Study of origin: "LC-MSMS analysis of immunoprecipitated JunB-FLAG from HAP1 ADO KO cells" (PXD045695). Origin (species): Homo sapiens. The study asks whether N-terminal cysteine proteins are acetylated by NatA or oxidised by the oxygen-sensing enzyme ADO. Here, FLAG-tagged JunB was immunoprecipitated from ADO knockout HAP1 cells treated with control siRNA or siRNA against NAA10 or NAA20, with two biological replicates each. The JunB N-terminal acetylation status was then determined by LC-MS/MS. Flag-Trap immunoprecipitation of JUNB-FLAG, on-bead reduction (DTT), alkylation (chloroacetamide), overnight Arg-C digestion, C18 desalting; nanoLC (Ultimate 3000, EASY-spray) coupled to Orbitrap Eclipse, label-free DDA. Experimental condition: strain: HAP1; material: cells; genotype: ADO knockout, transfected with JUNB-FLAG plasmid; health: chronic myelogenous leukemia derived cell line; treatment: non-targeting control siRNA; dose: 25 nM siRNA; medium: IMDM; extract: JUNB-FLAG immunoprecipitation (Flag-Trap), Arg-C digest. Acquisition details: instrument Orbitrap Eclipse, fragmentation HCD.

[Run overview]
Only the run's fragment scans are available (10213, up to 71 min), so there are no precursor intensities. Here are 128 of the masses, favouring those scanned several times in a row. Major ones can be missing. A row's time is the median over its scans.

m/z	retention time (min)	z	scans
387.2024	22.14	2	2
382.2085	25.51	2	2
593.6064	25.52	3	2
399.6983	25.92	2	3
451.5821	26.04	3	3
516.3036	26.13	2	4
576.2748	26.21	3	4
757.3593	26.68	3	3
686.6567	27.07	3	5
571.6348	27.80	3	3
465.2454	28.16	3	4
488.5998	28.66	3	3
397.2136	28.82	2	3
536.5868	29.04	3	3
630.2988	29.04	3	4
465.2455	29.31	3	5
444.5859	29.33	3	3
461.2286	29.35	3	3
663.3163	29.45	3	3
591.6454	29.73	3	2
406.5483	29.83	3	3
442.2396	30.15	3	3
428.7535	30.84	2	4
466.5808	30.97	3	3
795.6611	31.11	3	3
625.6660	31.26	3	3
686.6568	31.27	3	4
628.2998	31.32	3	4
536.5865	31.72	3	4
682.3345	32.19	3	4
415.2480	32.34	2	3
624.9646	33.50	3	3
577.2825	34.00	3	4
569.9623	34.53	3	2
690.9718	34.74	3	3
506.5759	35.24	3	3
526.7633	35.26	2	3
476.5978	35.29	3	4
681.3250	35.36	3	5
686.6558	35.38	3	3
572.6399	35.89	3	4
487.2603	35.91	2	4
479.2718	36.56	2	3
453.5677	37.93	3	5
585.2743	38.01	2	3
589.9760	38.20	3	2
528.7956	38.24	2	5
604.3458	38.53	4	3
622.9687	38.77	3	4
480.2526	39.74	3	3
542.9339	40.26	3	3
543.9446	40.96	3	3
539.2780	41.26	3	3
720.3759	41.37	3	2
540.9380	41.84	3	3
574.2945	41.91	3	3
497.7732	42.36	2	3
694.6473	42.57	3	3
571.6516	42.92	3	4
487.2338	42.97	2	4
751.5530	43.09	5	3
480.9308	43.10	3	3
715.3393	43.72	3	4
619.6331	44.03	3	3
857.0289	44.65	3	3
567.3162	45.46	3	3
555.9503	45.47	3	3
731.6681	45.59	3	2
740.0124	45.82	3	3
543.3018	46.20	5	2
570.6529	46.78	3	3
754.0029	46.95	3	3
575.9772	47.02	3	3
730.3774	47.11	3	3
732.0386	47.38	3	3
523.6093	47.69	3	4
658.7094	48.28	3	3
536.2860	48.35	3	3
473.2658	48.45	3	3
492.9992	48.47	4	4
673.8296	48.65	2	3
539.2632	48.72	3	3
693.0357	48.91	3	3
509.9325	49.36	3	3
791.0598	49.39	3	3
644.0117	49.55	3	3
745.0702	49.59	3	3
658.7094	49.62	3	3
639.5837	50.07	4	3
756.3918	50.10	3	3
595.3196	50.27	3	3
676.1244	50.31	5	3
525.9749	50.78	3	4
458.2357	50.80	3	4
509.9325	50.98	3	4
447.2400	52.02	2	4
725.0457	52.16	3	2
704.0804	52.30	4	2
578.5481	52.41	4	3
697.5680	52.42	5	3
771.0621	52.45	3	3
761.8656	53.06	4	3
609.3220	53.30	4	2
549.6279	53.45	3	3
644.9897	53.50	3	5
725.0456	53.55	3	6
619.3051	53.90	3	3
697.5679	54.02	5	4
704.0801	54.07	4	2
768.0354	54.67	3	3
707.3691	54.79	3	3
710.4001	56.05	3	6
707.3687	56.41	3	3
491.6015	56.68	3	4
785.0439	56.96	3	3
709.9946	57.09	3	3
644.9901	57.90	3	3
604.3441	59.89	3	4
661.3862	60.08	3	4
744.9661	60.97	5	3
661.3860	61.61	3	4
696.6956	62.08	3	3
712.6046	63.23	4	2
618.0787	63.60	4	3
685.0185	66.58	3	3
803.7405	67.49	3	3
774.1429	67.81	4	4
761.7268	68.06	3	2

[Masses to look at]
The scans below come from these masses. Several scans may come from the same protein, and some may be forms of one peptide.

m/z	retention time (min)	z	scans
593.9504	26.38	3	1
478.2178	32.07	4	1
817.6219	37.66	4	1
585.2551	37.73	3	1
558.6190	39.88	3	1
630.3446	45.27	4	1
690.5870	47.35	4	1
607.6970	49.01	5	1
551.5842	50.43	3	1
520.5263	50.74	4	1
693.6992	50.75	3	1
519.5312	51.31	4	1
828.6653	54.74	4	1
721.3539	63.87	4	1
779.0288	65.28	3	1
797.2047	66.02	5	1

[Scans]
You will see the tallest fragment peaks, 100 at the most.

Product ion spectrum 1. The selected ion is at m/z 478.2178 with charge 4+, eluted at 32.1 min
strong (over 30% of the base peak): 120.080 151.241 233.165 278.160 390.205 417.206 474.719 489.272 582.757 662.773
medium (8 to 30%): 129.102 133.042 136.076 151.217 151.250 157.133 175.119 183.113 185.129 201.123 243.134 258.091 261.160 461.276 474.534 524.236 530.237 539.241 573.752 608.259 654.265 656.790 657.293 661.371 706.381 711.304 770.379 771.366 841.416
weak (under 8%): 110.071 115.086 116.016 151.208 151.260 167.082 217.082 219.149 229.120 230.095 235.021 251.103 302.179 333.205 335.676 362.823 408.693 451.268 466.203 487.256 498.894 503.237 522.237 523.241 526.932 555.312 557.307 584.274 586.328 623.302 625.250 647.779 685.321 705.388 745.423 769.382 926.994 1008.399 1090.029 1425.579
Best match: FIEVPC[Carbamidomethyl]SEDYDSHRR
P(correct): 0.99
Source protein: 2-oxoglutarate and iron-dependent oxygenase domain-containing protein 3 (OGFOD3, Q6PK18)
Ion assignments: [(110.071, "Imm-H"), (120.080, "Imm-F"), (133.042, "Imm-C(cam)"), (136.076, "Imm-Y"), (175.119, "y1+"), (201.123, "int(EV-CO)"), (217.082, "int(SE)"), (229.120, "int(EV)"), (230.095, "int(PC[Carbamidomethyl]-CO)"), (233.165, "a2+"), (243.134, "int(IE)"), (258.091, "int(PC[Carbamidomethyl])"), (261.160, "b2+"), (278.160, "y4++"), (335.676, "y5++"), (390.205, "b3+"), (408.693, "y6-NH3++"), (417.206, "y6++"), (461.276, "a4+"), (466.203, "y7-NH3++"), (474.534, "y11+++"), (474.719, "y7++"), (489.272, "b4+"), (530.237, "y8-H2O++"), (539.241, "y8++"), (555.312, "y4+"), (573.752, "y9-H2O++"), (582.757, "y9++"), (586.328, "b5+"), (654.265, "y10-NH3++"), (662.773, "y10++"), (711.304, "y11++")]

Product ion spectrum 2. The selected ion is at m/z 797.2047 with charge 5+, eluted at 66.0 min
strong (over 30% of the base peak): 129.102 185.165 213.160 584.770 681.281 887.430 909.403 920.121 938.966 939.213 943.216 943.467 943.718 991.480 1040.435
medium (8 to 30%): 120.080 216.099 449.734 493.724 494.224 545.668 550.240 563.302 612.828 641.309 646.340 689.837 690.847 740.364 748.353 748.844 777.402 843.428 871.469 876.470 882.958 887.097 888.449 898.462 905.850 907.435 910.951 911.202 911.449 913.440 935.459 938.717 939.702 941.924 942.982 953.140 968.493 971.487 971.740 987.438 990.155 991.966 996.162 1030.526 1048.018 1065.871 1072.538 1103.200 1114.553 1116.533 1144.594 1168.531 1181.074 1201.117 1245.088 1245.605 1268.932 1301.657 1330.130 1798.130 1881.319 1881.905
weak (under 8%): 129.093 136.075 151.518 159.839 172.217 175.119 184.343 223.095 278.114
Best match: VLEDGKQQVQVVGLQEHLVNSADDVIKMIDMGSAC[Carbamidomethyl]R
P(correct): 0.99
Source protein: Kinesin-like protein KIF2C (KIF2C, Q99661)
Ion assignments: [(175.119, "y1+"), (185.165, "a2+"), (213.160, "b2+"), (216.099, "int(GSA)"), (449.734, "b8++"), (550.240, "y5+"), (563.302, "b10++"), (584.770, "y10++"), (612.828, "b11++"), (641.309, "y11++"), (681.281, "y6+"), (690.847, "y12++"), (748.353, "y13++"), (887.097, "y24+++"), (887.430, "y24+++ isotope"), (898.462, "b8+"), (909.403, "y8+"), (920.121, "y25+++"), (941.924, "y17++"), (953.140, "y26+++"), (991.480, "y18++"), (1040.435, "y9+"), (1048.018, "y19++"), (1116.533, "y20++"), (1168.531, "y10+"), (1181.074, "y21++"), (1245.088, "y22++"), (1301.657, "b24++"), (1330.130, "y24++")]

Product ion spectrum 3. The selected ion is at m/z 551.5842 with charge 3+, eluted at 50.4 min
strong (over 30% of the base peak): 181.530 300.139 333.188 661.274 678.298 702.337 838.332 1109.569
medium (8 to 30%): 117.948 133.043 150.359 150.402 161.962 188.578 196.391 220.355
Best match: MPAMLTGLC[Carbamidomethyl]QGC[Carbamidomethyl]GTR
P(correct): 0.90
Source protein: Cell surface hyaluronidase CEMIP2 (CEMIP2, Q9UHN6)
Ion assignments: [(133.043, "Imm-C(cam)"), (300.139, "b3+"), (333.188, "y3+"), (661.274, "y6-NH3+"), (678.298, "y6+"), (702.337, "b7+"), (838.332, "y7+")]

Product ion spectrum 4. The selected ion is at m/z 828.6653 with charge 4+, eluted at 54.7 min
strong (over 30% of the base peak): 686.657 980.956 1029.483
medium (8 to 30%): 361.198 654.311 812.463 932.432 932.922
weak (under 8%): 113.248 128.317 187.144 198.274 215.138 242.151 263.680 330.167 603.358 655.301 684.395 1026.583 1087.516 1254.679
Best match: IQKELAEITLDPPPNC[Carbamidomethyl]SAGPKGDNIYEWR
P(correct): 0.90
Source protein: Ubiquitin-conjugating enzyme E2 E2 (UBE2E2, Q96LR5) (or a close relative)
Ion assignments: [(187.144, "int(IT-CO)"), (215.138, "int(IT)"), (242.151, "b2+"), (330.167, "int(TLD)"), (361.198, "y2+"), (654.311, "y17+++"), (686.657, "y18+++"), (812.463, "b7+"), (932.432, "y16++"), (980.956, "y17++"), (1026.583, "b9+"), (1029.483, "y18++"), (1254.679, "b11+")]

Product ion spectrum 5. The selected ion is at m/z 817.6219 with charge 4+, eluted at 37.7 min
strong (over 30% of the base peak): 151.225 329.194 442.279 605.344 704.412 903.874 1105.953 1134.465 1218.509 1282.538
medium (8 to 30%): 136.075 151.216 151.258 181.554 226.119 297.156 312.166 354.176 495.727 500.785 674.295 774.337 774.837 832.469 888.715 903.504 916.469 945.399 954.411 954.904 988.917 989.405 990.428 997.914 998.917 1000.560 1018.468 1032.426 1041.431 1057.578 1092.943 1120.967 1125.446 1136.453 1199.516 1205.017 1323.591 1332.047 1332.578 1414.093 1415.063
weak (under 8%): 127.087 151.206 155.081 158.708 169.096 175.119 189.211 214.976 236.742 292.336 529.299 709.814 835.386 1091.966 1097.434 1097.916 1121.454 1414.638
Best match: RRTC[Carbamidomethyl]ETGEPMEAESGDTSSEGPAQVYLPGR
P(correct): 0.99
Source protein: Glutamate-rich WD repeat-containing protein 1 (GRWD1, Q9BQ67)
Ion assignments: [(127.087, "int(GP-CO)"), (136.075, "Imm-Y"), (155.081, "int(GP)"), (169.096, "int(PA)"), (175.119, "y1+"), (226.119, "int(GPA)"), (297.156, "int(PAQ)"), (312.166, "y3-NH3+"), (329.194, "y3+"), (354.176, "int(GPAQ)"), (442.279, "y4+"), (495.727, "b8++"), (500.785, "y9++"), (529.299, "y10++"), (605.344, "y5+"), (674.295, "b11++"), (704.412, "y6+"), (709.814, "b12++"), (774.337, "b13++"), (774.837, "b13++ isotope"), (832.469, "y7+"), (903.504, "y8+"), (903.874, "b16++"), (945.399, "b17-H2O++"), (988.917, "b18-H2O++"), (989.405, "b18-NH3++"), (997.914, "b18++"), (1000.560, "y9+"), (1032.426, "b19-H2O++"), (1041.431, "b19++"), (1057.578, "y10+"), (1097.434, "b20-NH3++"), (1105.953, "b20++"), (1134.465, "b21++"), (1218.509, "b23++"), (1282.538, "b24++")]

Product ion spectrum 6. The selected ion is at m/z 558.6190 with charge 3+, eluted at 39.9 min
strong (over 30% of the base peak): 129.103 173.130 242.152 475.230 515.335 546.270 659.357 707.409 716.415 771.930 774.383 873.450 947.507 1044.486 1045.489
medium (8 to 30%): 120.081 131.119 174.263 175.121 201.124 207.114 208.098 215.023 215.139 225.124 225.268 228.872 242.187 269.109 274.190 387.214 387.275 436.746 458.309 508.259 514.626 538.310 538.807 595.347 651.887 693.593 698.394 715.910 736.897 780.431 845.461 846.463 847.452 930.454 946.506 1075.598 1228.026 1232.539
Best match: MHGKFSLVDLAGNER
P(correct): 0.99
Source protein: Kinesin-like protein KIF2C (KIF2C, Q99661) (or a close relative)
Ion assignments: [(120.081, "Imm-F"), (175.121, "y1+"), (242.152, "int(LAG)"), (269.109, "b2+"), (475.230, "y4+"), (508.259, "b9++"), (546.270, "y5+"), (659.357, "y6+"), (774.383, "y7+"), (873.450, "y8+")]

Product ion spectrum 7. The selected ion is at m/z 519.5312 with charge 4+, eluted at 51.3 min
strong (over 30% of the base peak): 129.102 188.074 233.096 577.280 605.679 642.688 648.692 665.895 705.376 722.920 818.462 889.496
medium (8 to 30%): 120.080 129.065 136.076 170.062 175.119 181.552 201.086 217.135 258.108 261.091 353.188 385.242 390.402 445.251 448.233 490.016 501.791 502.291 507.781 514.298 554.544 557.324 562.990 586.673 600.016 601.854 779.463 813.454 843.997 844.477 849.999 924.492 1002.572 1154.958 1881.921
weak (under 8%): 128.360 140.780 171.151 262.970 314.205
Best match: MEGAEINKSLLALKEC[Carbamidomethyl]IR
P(correct): 0.99
Source protein: Kinesin-like protein KIF2C (KIF2C, Q99661)
Ion assignments: [(129.065, "int(GA)"), (175.119, "y1+"), (201.086, "int(AE)"), (233.096, "a2+"), (258.108, "int(EGA)"), (261.091, "b2+"), (353.188, "y5++"), (445.251, "y7++"), (448.233, "y3+"), (501.791, "y8++"), (502.291, "y8++ isotope"), (562.990, "y14+++"), (577.280, "y4+"), (586.673, "y15+++"), (601.854, "y10++"), (605.679, "y16+++"), (648.692, "y17+++"), (665.895, "y11++"), (705.376, "y5+"), (722.920, "y12++"), (779.463, "y13++"), (818.462, "y6+"), (843.997, "y14++"), (889.496, "y7+"), (1002.572, "y8+")]

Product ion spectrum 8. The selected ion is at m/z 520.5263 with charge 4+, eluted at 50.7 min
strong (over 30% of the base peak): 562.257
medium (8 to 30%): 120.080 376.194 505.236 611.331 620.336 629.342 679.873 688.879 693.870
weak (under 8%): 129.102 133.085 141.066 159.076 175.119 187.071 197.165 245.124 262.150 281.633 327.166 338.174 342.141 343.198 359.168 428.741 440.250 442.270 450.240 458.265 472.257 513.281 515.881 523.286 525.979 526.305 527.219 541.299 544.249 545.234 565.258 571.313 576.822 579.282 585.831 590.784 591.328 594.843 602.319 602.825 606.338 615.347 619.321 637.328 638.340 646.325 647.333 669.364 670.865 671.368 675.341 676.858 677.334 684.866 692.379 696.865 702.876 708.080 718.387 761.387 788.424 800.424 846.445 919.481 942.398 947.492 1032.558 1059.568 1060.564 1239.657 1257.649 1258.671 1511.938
Best match: ESKLTQVLRDSFIGENSR
P(correct): 0.99
Source protein: Kinesin-like protein KIF2C (KIF2C, Q99661)
Ion assignments: [(120.080, "Imm-F"), (159.076, "int(GE-CO)"), (175.119, "y1+"), (187.071, "int(GE)"), (245.124, "y2-NH3+"), (262.150, "y2+"), (281.633, "y5++"), (327.166, "b3-H2O+"), (338.174, "y6++"), (343.198, "int(LTQ)"), (359.168, "y3-NH3+"), (376.194, "y3+"), (440.250, "b4-H2O+"), (458.265, "b4+"), (505.236, "y4+"), (541.299, "b5-H2O+"), (544.249, "y5-H2O+"), (545.234, "y5-NH3+"), (562.257, "y5+"), (576.822, "b10-H2O++"), (585.831, "b10++"), (590.784, "y10++"), (620.336, "b11-H2O++"), (629.342, "b11++"), (647.333, "y11++"), (675.341, "y6+"), (693.870, "b12-H2O++"), (696.865, "y12++"), (702.876, "b12++"), (1239.657, "b11-H2O+")]

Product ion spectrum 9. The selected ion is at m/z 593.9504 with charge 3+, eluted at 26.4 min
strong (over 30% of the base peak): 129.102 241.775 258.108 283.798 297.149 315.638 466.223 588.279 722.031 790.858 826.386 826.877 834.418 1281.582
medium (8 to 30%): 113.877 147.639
Best match: KADALSMDNC[Carbamidomethyl]KELER
P(correct): 0.60
Source protein: DnaJ homolog subfamily B member 14 (DNAJB14, Q8TBM8), if the peptide is right
Ion assignments: [(258.108, "int(ADA)"), (466.223, "y7-NH3++"), (588.279, "precursor-NH3+++"), (790.858, "y13++"), (826.386, "y14++"), (834.418, "y6+")]

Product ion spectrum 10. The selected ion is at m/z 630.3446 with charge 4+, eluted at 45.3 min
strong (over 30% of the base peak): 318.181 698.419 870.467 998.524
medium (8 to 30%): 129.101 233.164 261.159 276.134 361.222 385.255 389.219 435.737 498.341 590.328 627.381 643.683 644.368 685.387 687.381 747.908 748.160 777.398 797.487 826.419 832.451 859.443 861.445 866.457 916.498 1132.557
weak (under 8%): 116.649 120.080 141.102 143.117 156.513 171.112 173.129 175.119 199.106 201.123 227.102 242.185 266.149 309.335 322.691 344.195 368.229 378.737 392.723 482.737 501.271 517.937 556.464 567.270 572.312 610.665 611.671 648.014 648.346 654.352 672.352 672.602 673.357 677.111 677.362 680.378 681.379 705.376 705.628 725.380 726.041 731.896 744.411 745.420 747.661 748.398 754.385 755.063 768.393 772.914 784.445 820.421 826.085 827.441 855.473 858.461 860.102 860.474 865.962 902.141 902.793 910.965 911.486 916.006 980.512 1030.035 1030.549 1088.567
Best match: KQFSVPPAPTRPSC[Carbamidomethyl]PAVAEIPLR
P(correct): 0.99
Source protein: Kinesin-like protein KIF2C (KIF2C, Q99661)
Ion assignments: [(120.080, "b2-H2O++"), (175.119, "y1+"), (266.149, "int(PPA)"), (344.195, "b6++"), (368.229, "y3-NH3+"), (385.255, "y3+"), (392.723, "b7++"), (498.341, "y4+"), (572.312, "b5-H2O+"), (590.328, "b5+"), (627.381, "y5+"), (643.683, "y18+++"), (687.381, "b6+"), (698.419, "y6+"), (768.393, "b14-H2O++"), (777.398, "b14++"), (797.487, "y7+"), (832.451, "y15++"), (855.473, "b8+"), (861.445, "b16++"), (916.498, "y17++")]

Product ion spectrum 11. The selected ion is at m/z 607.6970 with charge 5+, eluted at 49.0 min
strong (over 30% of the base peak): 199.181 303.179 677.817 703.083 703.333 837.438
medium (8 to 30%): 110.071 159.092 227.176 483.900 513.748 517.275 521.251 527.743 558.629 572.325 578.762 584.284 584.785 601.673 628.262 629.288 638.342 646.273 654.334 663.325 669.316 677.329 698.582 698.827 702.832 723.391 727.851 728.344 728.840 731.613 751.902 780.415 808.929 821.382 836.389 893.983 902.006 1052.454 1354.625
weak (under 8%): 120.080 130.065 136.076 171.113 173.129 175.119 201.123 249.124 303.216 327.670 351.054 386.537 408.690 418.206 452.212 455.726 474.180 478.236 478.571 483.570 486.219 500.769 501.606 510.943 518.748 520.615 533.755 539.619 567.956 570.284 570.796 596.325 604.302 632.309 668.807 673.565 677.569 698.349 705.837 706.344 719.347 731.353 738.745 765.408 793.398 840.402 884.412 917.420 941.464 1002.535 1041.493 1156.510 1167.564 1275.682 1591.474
Best match: LLTGDC[Carbamidomethyl]QKNIHLWTPTDGGSWHVDQR
P(correct): 0.95
Source protein: Glutamate-rich WD repeat-containing protein 1 (GRWD1, Q9BQ67)
Ion assignments: [(110.071, "Imm-H"), (159.092, "Imm-W"), (175.119, "y1+"), (199.181, "a2+"), (227.176, "b2+"), (303.179, "y2+"), (327.670, "y5++"), (418.206, "y3+"), (452.212, "y12+++"), (517.275, "y4+"), (521.251, "y9++"), (578.762, "y10++"), (604.302, "precursor-NH3^5"), (629.288, "y11++"), (632.309, "b11-NH3++"), (654.334, "y5+"), (668.807, "y12-H2O++"), (677.817, "y12++"), (703.333, "b19+++"), (728.344, "y13++"), (728.840, "y13++ isotope"), (821.382, "y14++"), (840.402, "y6+"), (1041.493, "y9+"), (1156.510, "y10+"), (1354.625, "y12+")]

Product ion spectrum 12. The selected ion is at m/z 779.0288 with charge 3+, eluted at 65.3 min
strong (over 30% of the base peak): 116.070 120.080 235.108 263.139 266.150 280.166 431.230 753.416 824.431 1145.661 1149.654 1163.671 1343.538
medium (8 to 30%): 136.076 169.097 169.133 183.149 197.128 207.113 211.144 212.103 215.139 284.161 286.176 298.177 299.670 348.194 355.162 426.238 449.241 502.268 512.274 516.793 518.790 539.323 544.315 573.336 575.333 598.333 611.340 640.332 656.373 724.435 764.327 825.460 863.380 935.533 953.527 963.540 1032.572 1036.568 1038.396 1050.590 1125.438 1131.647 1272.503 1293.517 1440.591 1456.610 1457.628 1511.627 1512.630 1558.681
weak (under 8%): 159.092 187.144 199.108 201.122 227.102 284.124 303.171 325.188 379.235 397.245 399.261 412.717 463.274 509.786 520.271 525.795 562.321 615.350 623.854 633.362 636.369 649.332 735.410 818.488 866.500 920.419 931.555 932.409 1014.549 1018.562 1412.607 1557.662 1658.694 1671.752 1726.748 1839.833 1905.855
Best match: YAITIAFSC[Carbamidomethyl]NPDHGIEDPAFP
P(correct): 0.90
Source protein: 2-oxoglutarate and iron-dependent oxygenase domain-containing protein 3 (OGFOD3, Q6PK18)
Ion assignments: [(116.070, "y1+"), (120.080, "Imm-F"), (136.076, "Imm-Y"), (207.113, "a2+"), (235.108, "b2+"), (263.139, "y2+"), (284.124, "int(DPA)"), (286.176, "int(AIT)"), (348.194, "b3+"), (399.261, "int(AITI)"), (431.230, "y4+"), (449.241, "b4+"), (544.315, "b5-H2O+"), (562.321, "b5+"), (615.350, "b6-H2O+"), (633.362, "b6+")]

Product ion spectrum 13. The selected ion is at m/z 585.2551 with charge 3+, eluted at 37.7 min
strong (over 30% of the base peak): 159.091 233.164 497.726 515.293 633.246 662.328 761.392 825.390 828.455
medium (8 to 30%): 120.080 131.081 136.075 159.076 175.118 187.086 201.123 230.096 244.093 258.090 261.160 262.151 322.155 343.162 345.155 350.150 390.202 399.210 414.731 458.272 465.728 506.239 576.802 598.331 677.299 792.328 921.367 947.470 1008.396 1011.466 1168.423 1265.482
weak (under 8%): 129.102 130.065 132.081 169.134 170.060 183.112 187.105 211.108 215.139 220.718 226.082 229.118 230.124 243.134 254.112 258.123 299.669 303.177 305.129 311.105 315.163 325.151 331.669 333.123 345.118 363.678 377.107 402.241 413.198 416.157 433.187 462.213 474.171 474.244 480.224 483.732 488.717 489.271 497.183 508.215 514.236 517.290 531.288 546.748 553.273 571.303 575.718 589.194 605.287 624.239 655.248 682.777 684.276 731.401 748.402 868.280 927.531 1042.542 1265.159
Relative to scan 1, the neutral mass is about 156.10 Da lighter. The peaks in common include scan 1's b2+, b3+, b4+ and y1+. Shifted by that mass, divided by the ion's charge: that scan's y4+ to 399.210 (y3+ here), y11++ to 633.246 (y10++ here).
Best match: FIEVPC[Carbamidomethyl]SEDYDSHR
P(correct): 0.98
Source protein: 2-oxoglutarate and iron-dependent oxygenase domain-containing protein 3 (OGFOD3, Q6PK18)
Ion assignments: [(120.080, "Imm-F"), (136.075, "Imm-Y"), (175.118, "y1+"), (233.164, "a2+"), (261.160, "b2+"), (390.202, "b3+"), (399.210, "y3+"), (489.271, "b4+"), (514.236, "y4+"), (575.718, "y9-H2O++"), (589.194, "int(PC[Carbamidomethyl]SED)"), (624.239, "y10-H2O++"), (633.246, "y10++"), (677.299, "y5+"), (682.777, "y11++"), (792.328, "y6+"), (921.367, "y7+"), (1008.396, "y8+"), (1168.423, "y9+"), (1265.482, "y10+")]
Probable second peptide in the scan: SAWYM[Oxidation]GPVSR (2+, m/z 585.27): b2+ 159.076, y2+ 262.151, b3+ 345.155, y4+ 458.272, b4+ 508.215, y5+ 515.293, y6+ 662.328, y7+ 825.390, y8+ 1011.466

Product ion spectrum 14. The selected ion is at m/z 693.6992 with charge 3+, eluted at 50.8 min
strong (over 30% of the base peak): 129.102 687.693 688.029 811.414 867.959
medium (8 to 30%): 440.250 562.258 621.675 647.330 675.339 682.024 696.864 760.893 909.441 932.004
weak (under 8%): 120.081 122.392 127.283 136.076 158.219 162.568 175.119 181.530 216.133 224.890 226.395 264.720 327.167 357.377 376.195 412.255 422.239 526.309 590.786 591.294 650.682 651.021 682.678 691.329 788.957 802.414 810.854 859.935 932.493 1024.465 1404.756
The same neutral mass as scan 8, in a different charge state and at about the same time. Shared peaks include that scan's y1+, y3+, y5+, y6+, y10++, y11++ and y12++.
Best match: ESKLTQVLRDSFIGENSR
P(correct): 0.99
Source protein: Kinesin-like protein KIF2C (KIF2C, Q99661)
Ion assignments: [(120.081, "Imm-F"), (175.119, "y1+"), (216.133, "int(SK)"), (327.167, "b3-H2O+"), (376.195, "y3+"), (440.250, "b4-H2O+"), (562.258, "y5+"), (590.786, "y10++"), (621.675, "y16+++"), (647.330, "y11++"), (650.682, "y17+++"), (651.021, "y17+++ isotope"), (675.339, "y6+"), (687.693, "precursor-H2O+++"), (688.029, "precursor-NH3+++"), (696.864, "y12++"), (760.893, "y13++"), (802.414, "y14-H2O++"), (811.414, "y14++"), (867.959, "y15++"), (909.441, "y8+"), (932.004, "y16++"), (1024.465, "y9+"), (1404.756, "b12+")]

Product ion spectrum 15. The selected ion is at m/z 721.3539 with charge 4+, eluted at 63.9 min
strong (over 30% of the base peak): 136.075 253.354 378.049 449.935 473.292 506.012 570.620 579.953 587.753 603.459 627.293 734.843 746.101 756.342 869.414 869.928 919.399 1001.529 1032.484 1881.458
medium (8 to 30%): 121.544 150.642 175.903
Best match: no confident match

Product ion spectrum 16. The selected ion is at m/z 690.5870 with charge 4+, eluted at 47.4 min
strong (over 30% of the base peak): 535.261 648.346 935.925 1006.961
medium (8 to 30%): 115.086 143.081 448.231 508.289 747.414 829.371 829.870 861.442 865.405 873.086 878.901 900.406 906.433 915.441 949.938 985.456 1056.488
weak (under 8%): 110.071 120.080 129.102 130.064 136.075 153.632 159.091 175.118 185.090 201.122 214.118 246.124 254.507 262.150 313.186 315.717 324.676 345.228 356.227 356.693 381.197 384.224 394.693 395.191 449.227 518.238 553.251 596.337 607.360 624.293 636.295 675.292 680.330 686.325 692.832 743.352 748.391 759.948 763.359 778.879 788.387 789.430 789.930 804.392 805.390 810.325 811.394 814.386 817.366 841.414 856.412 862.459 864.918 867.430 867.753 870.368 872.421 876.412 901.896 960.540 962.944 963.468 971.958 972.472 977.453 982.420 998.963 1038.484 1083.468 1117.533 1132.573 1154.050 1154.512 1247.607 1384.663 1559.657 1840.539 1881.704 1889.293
Best match: AAPSKAC[Carbamidomethyl]MLTTATAHDGDVNVISWSR
P(correct): 0.99
Source protein: Glutamate-rich WD repeat-containing protein 1 (GRWD1, Q9BQ67)
Ion assignments: [(110.071, "Imm-H"), (115.086, "a2+"), (143.081, "b2+"), (159.091, "Imm-W"), (175.118, "y1+"), (185.090, "int(PS)"), (201.122, "int(IS)"), (214.118, "int(VN)"), (262.150, "y2+"), (313.186, "int(PSK)"), (324.676, "y5++"), (384.224, "int(APSK)"), (448.231, "y3+"), (508.289, "b6-H2O+"), (518.238, "y4-NH3+"), (535.261, "y4+"), (624.293, "y11++"), (648.346, "y5+"), (675.292, "int(PSKAC[Carbamidomethyl]M)"), (686.325, "b7+"), (692.832, "y12++"), (747.414, "y6+"), (778.879, "y14++"), (814.386, "b16++"), (817.366, "b8+"), (856.412, "y16-NH3++"), (864.918, "y16++"), (873.086, "y24+++"), (900.406, "b18++"), (906.433, "y17-H2O++"), (915.441, "y17++"), (949.938, "b19++"), (963.468, "y18-NH3++"), (1006.961, "b20++"), (1056.488, "b21++"), (1117.533, "y20++"), (1132.573, "y10+"), (1247.607, "y11+"), (1384.663, "y12+")]

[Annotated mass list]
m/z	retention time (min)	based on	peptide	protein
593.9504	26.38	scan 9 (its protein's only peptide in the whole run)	KADALSMDNC[Carbamidomethyl]KELER (uncertain)	DNAJB14, if the peptide is right (rests on one peptide)
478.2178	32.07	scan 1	FIEVPC[Carbamidomethyl]SEDYDSHRR	OGFOD3
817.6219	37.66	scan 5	RRTC[Carbamidomethyl]ETGEPMEAESGDTSSEGPAQVYLPGR	GRWD1
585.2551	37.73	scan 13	FIEVPC[Carbamidomethyl]SEDYDSHR	OGFOD3
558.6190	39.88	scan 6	MHGKFSLVDLAGNER	KIF2C (or a close relative)
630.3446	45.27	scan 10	KQFSVPPAPTRPSC[Carbamidomethyl]PAVAEIPLR	KIF2C
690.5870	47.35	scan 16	AAPSKAC[Carbamidomethyl]MLTTATAHDGDVNVISWSR	GRWD1
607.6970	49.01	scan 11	LLTGDC[Carbamidomethyl]QKNIHLWTPTDGGSWHVDQR	GRWD1
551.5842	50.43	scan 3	MPAMLTGLC[Carbamidomethyl]QGC[Carbamidomethyl]GTR	CEMIP2
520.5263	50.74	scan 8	ESKLTQVLRDSFIGENSR	KIF2C
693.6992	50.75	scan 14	ESKLTQVLRDSFIGENSR	KIF2C
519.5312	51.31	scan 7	MEGAEINKSLLALKEC[Carbamidomethyl]IR	KIF2C
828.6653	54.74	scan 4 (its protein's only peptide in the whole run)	IQKELAEITLDPPPNC[Carbamidomethyl]SAGPKGDNIYEWR	UBE2E2 (or a close relative) (rests on one peptide)
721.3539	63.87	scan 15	no label	-
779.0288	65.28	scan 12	YAITIAFSC[Carbamidomethyl]NPDHGIEDPAFP	OGFOD3
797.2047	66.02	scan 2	VLEDGKQQVQVVGLQEHLVNSADDVIKMIDMGSAC[Carbamidomethyl]R	KIF2C

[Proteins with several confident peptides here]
- Scans 1, 12 and 13: 3 peptides of 2-oxoglutarate and iron-dependent oxygenase domain-containing protein 3 (OGFOD3, Q6PK18). These scans cover residues 85-99 and 299-319 of its 319 residues.
- Scans 2, 6, 7, 8, 10 and 14: 5 peptides of Kinesin-like protein KIF2C (KIF2C, Q99661). These scans cover residues 141-163, 421-456, 484-498, 511-528 and 541-558 of its 725 residues. 1 of the peptides could also come from a close relative.
- Scans 5, 11 and 16: 3 peptides of Glutamate-rich WD repeat-containing protein 1 (GRWD1, Q9BQ67). These scans cover residues 8-37, 230-255 and 293-318 of its 446 residues.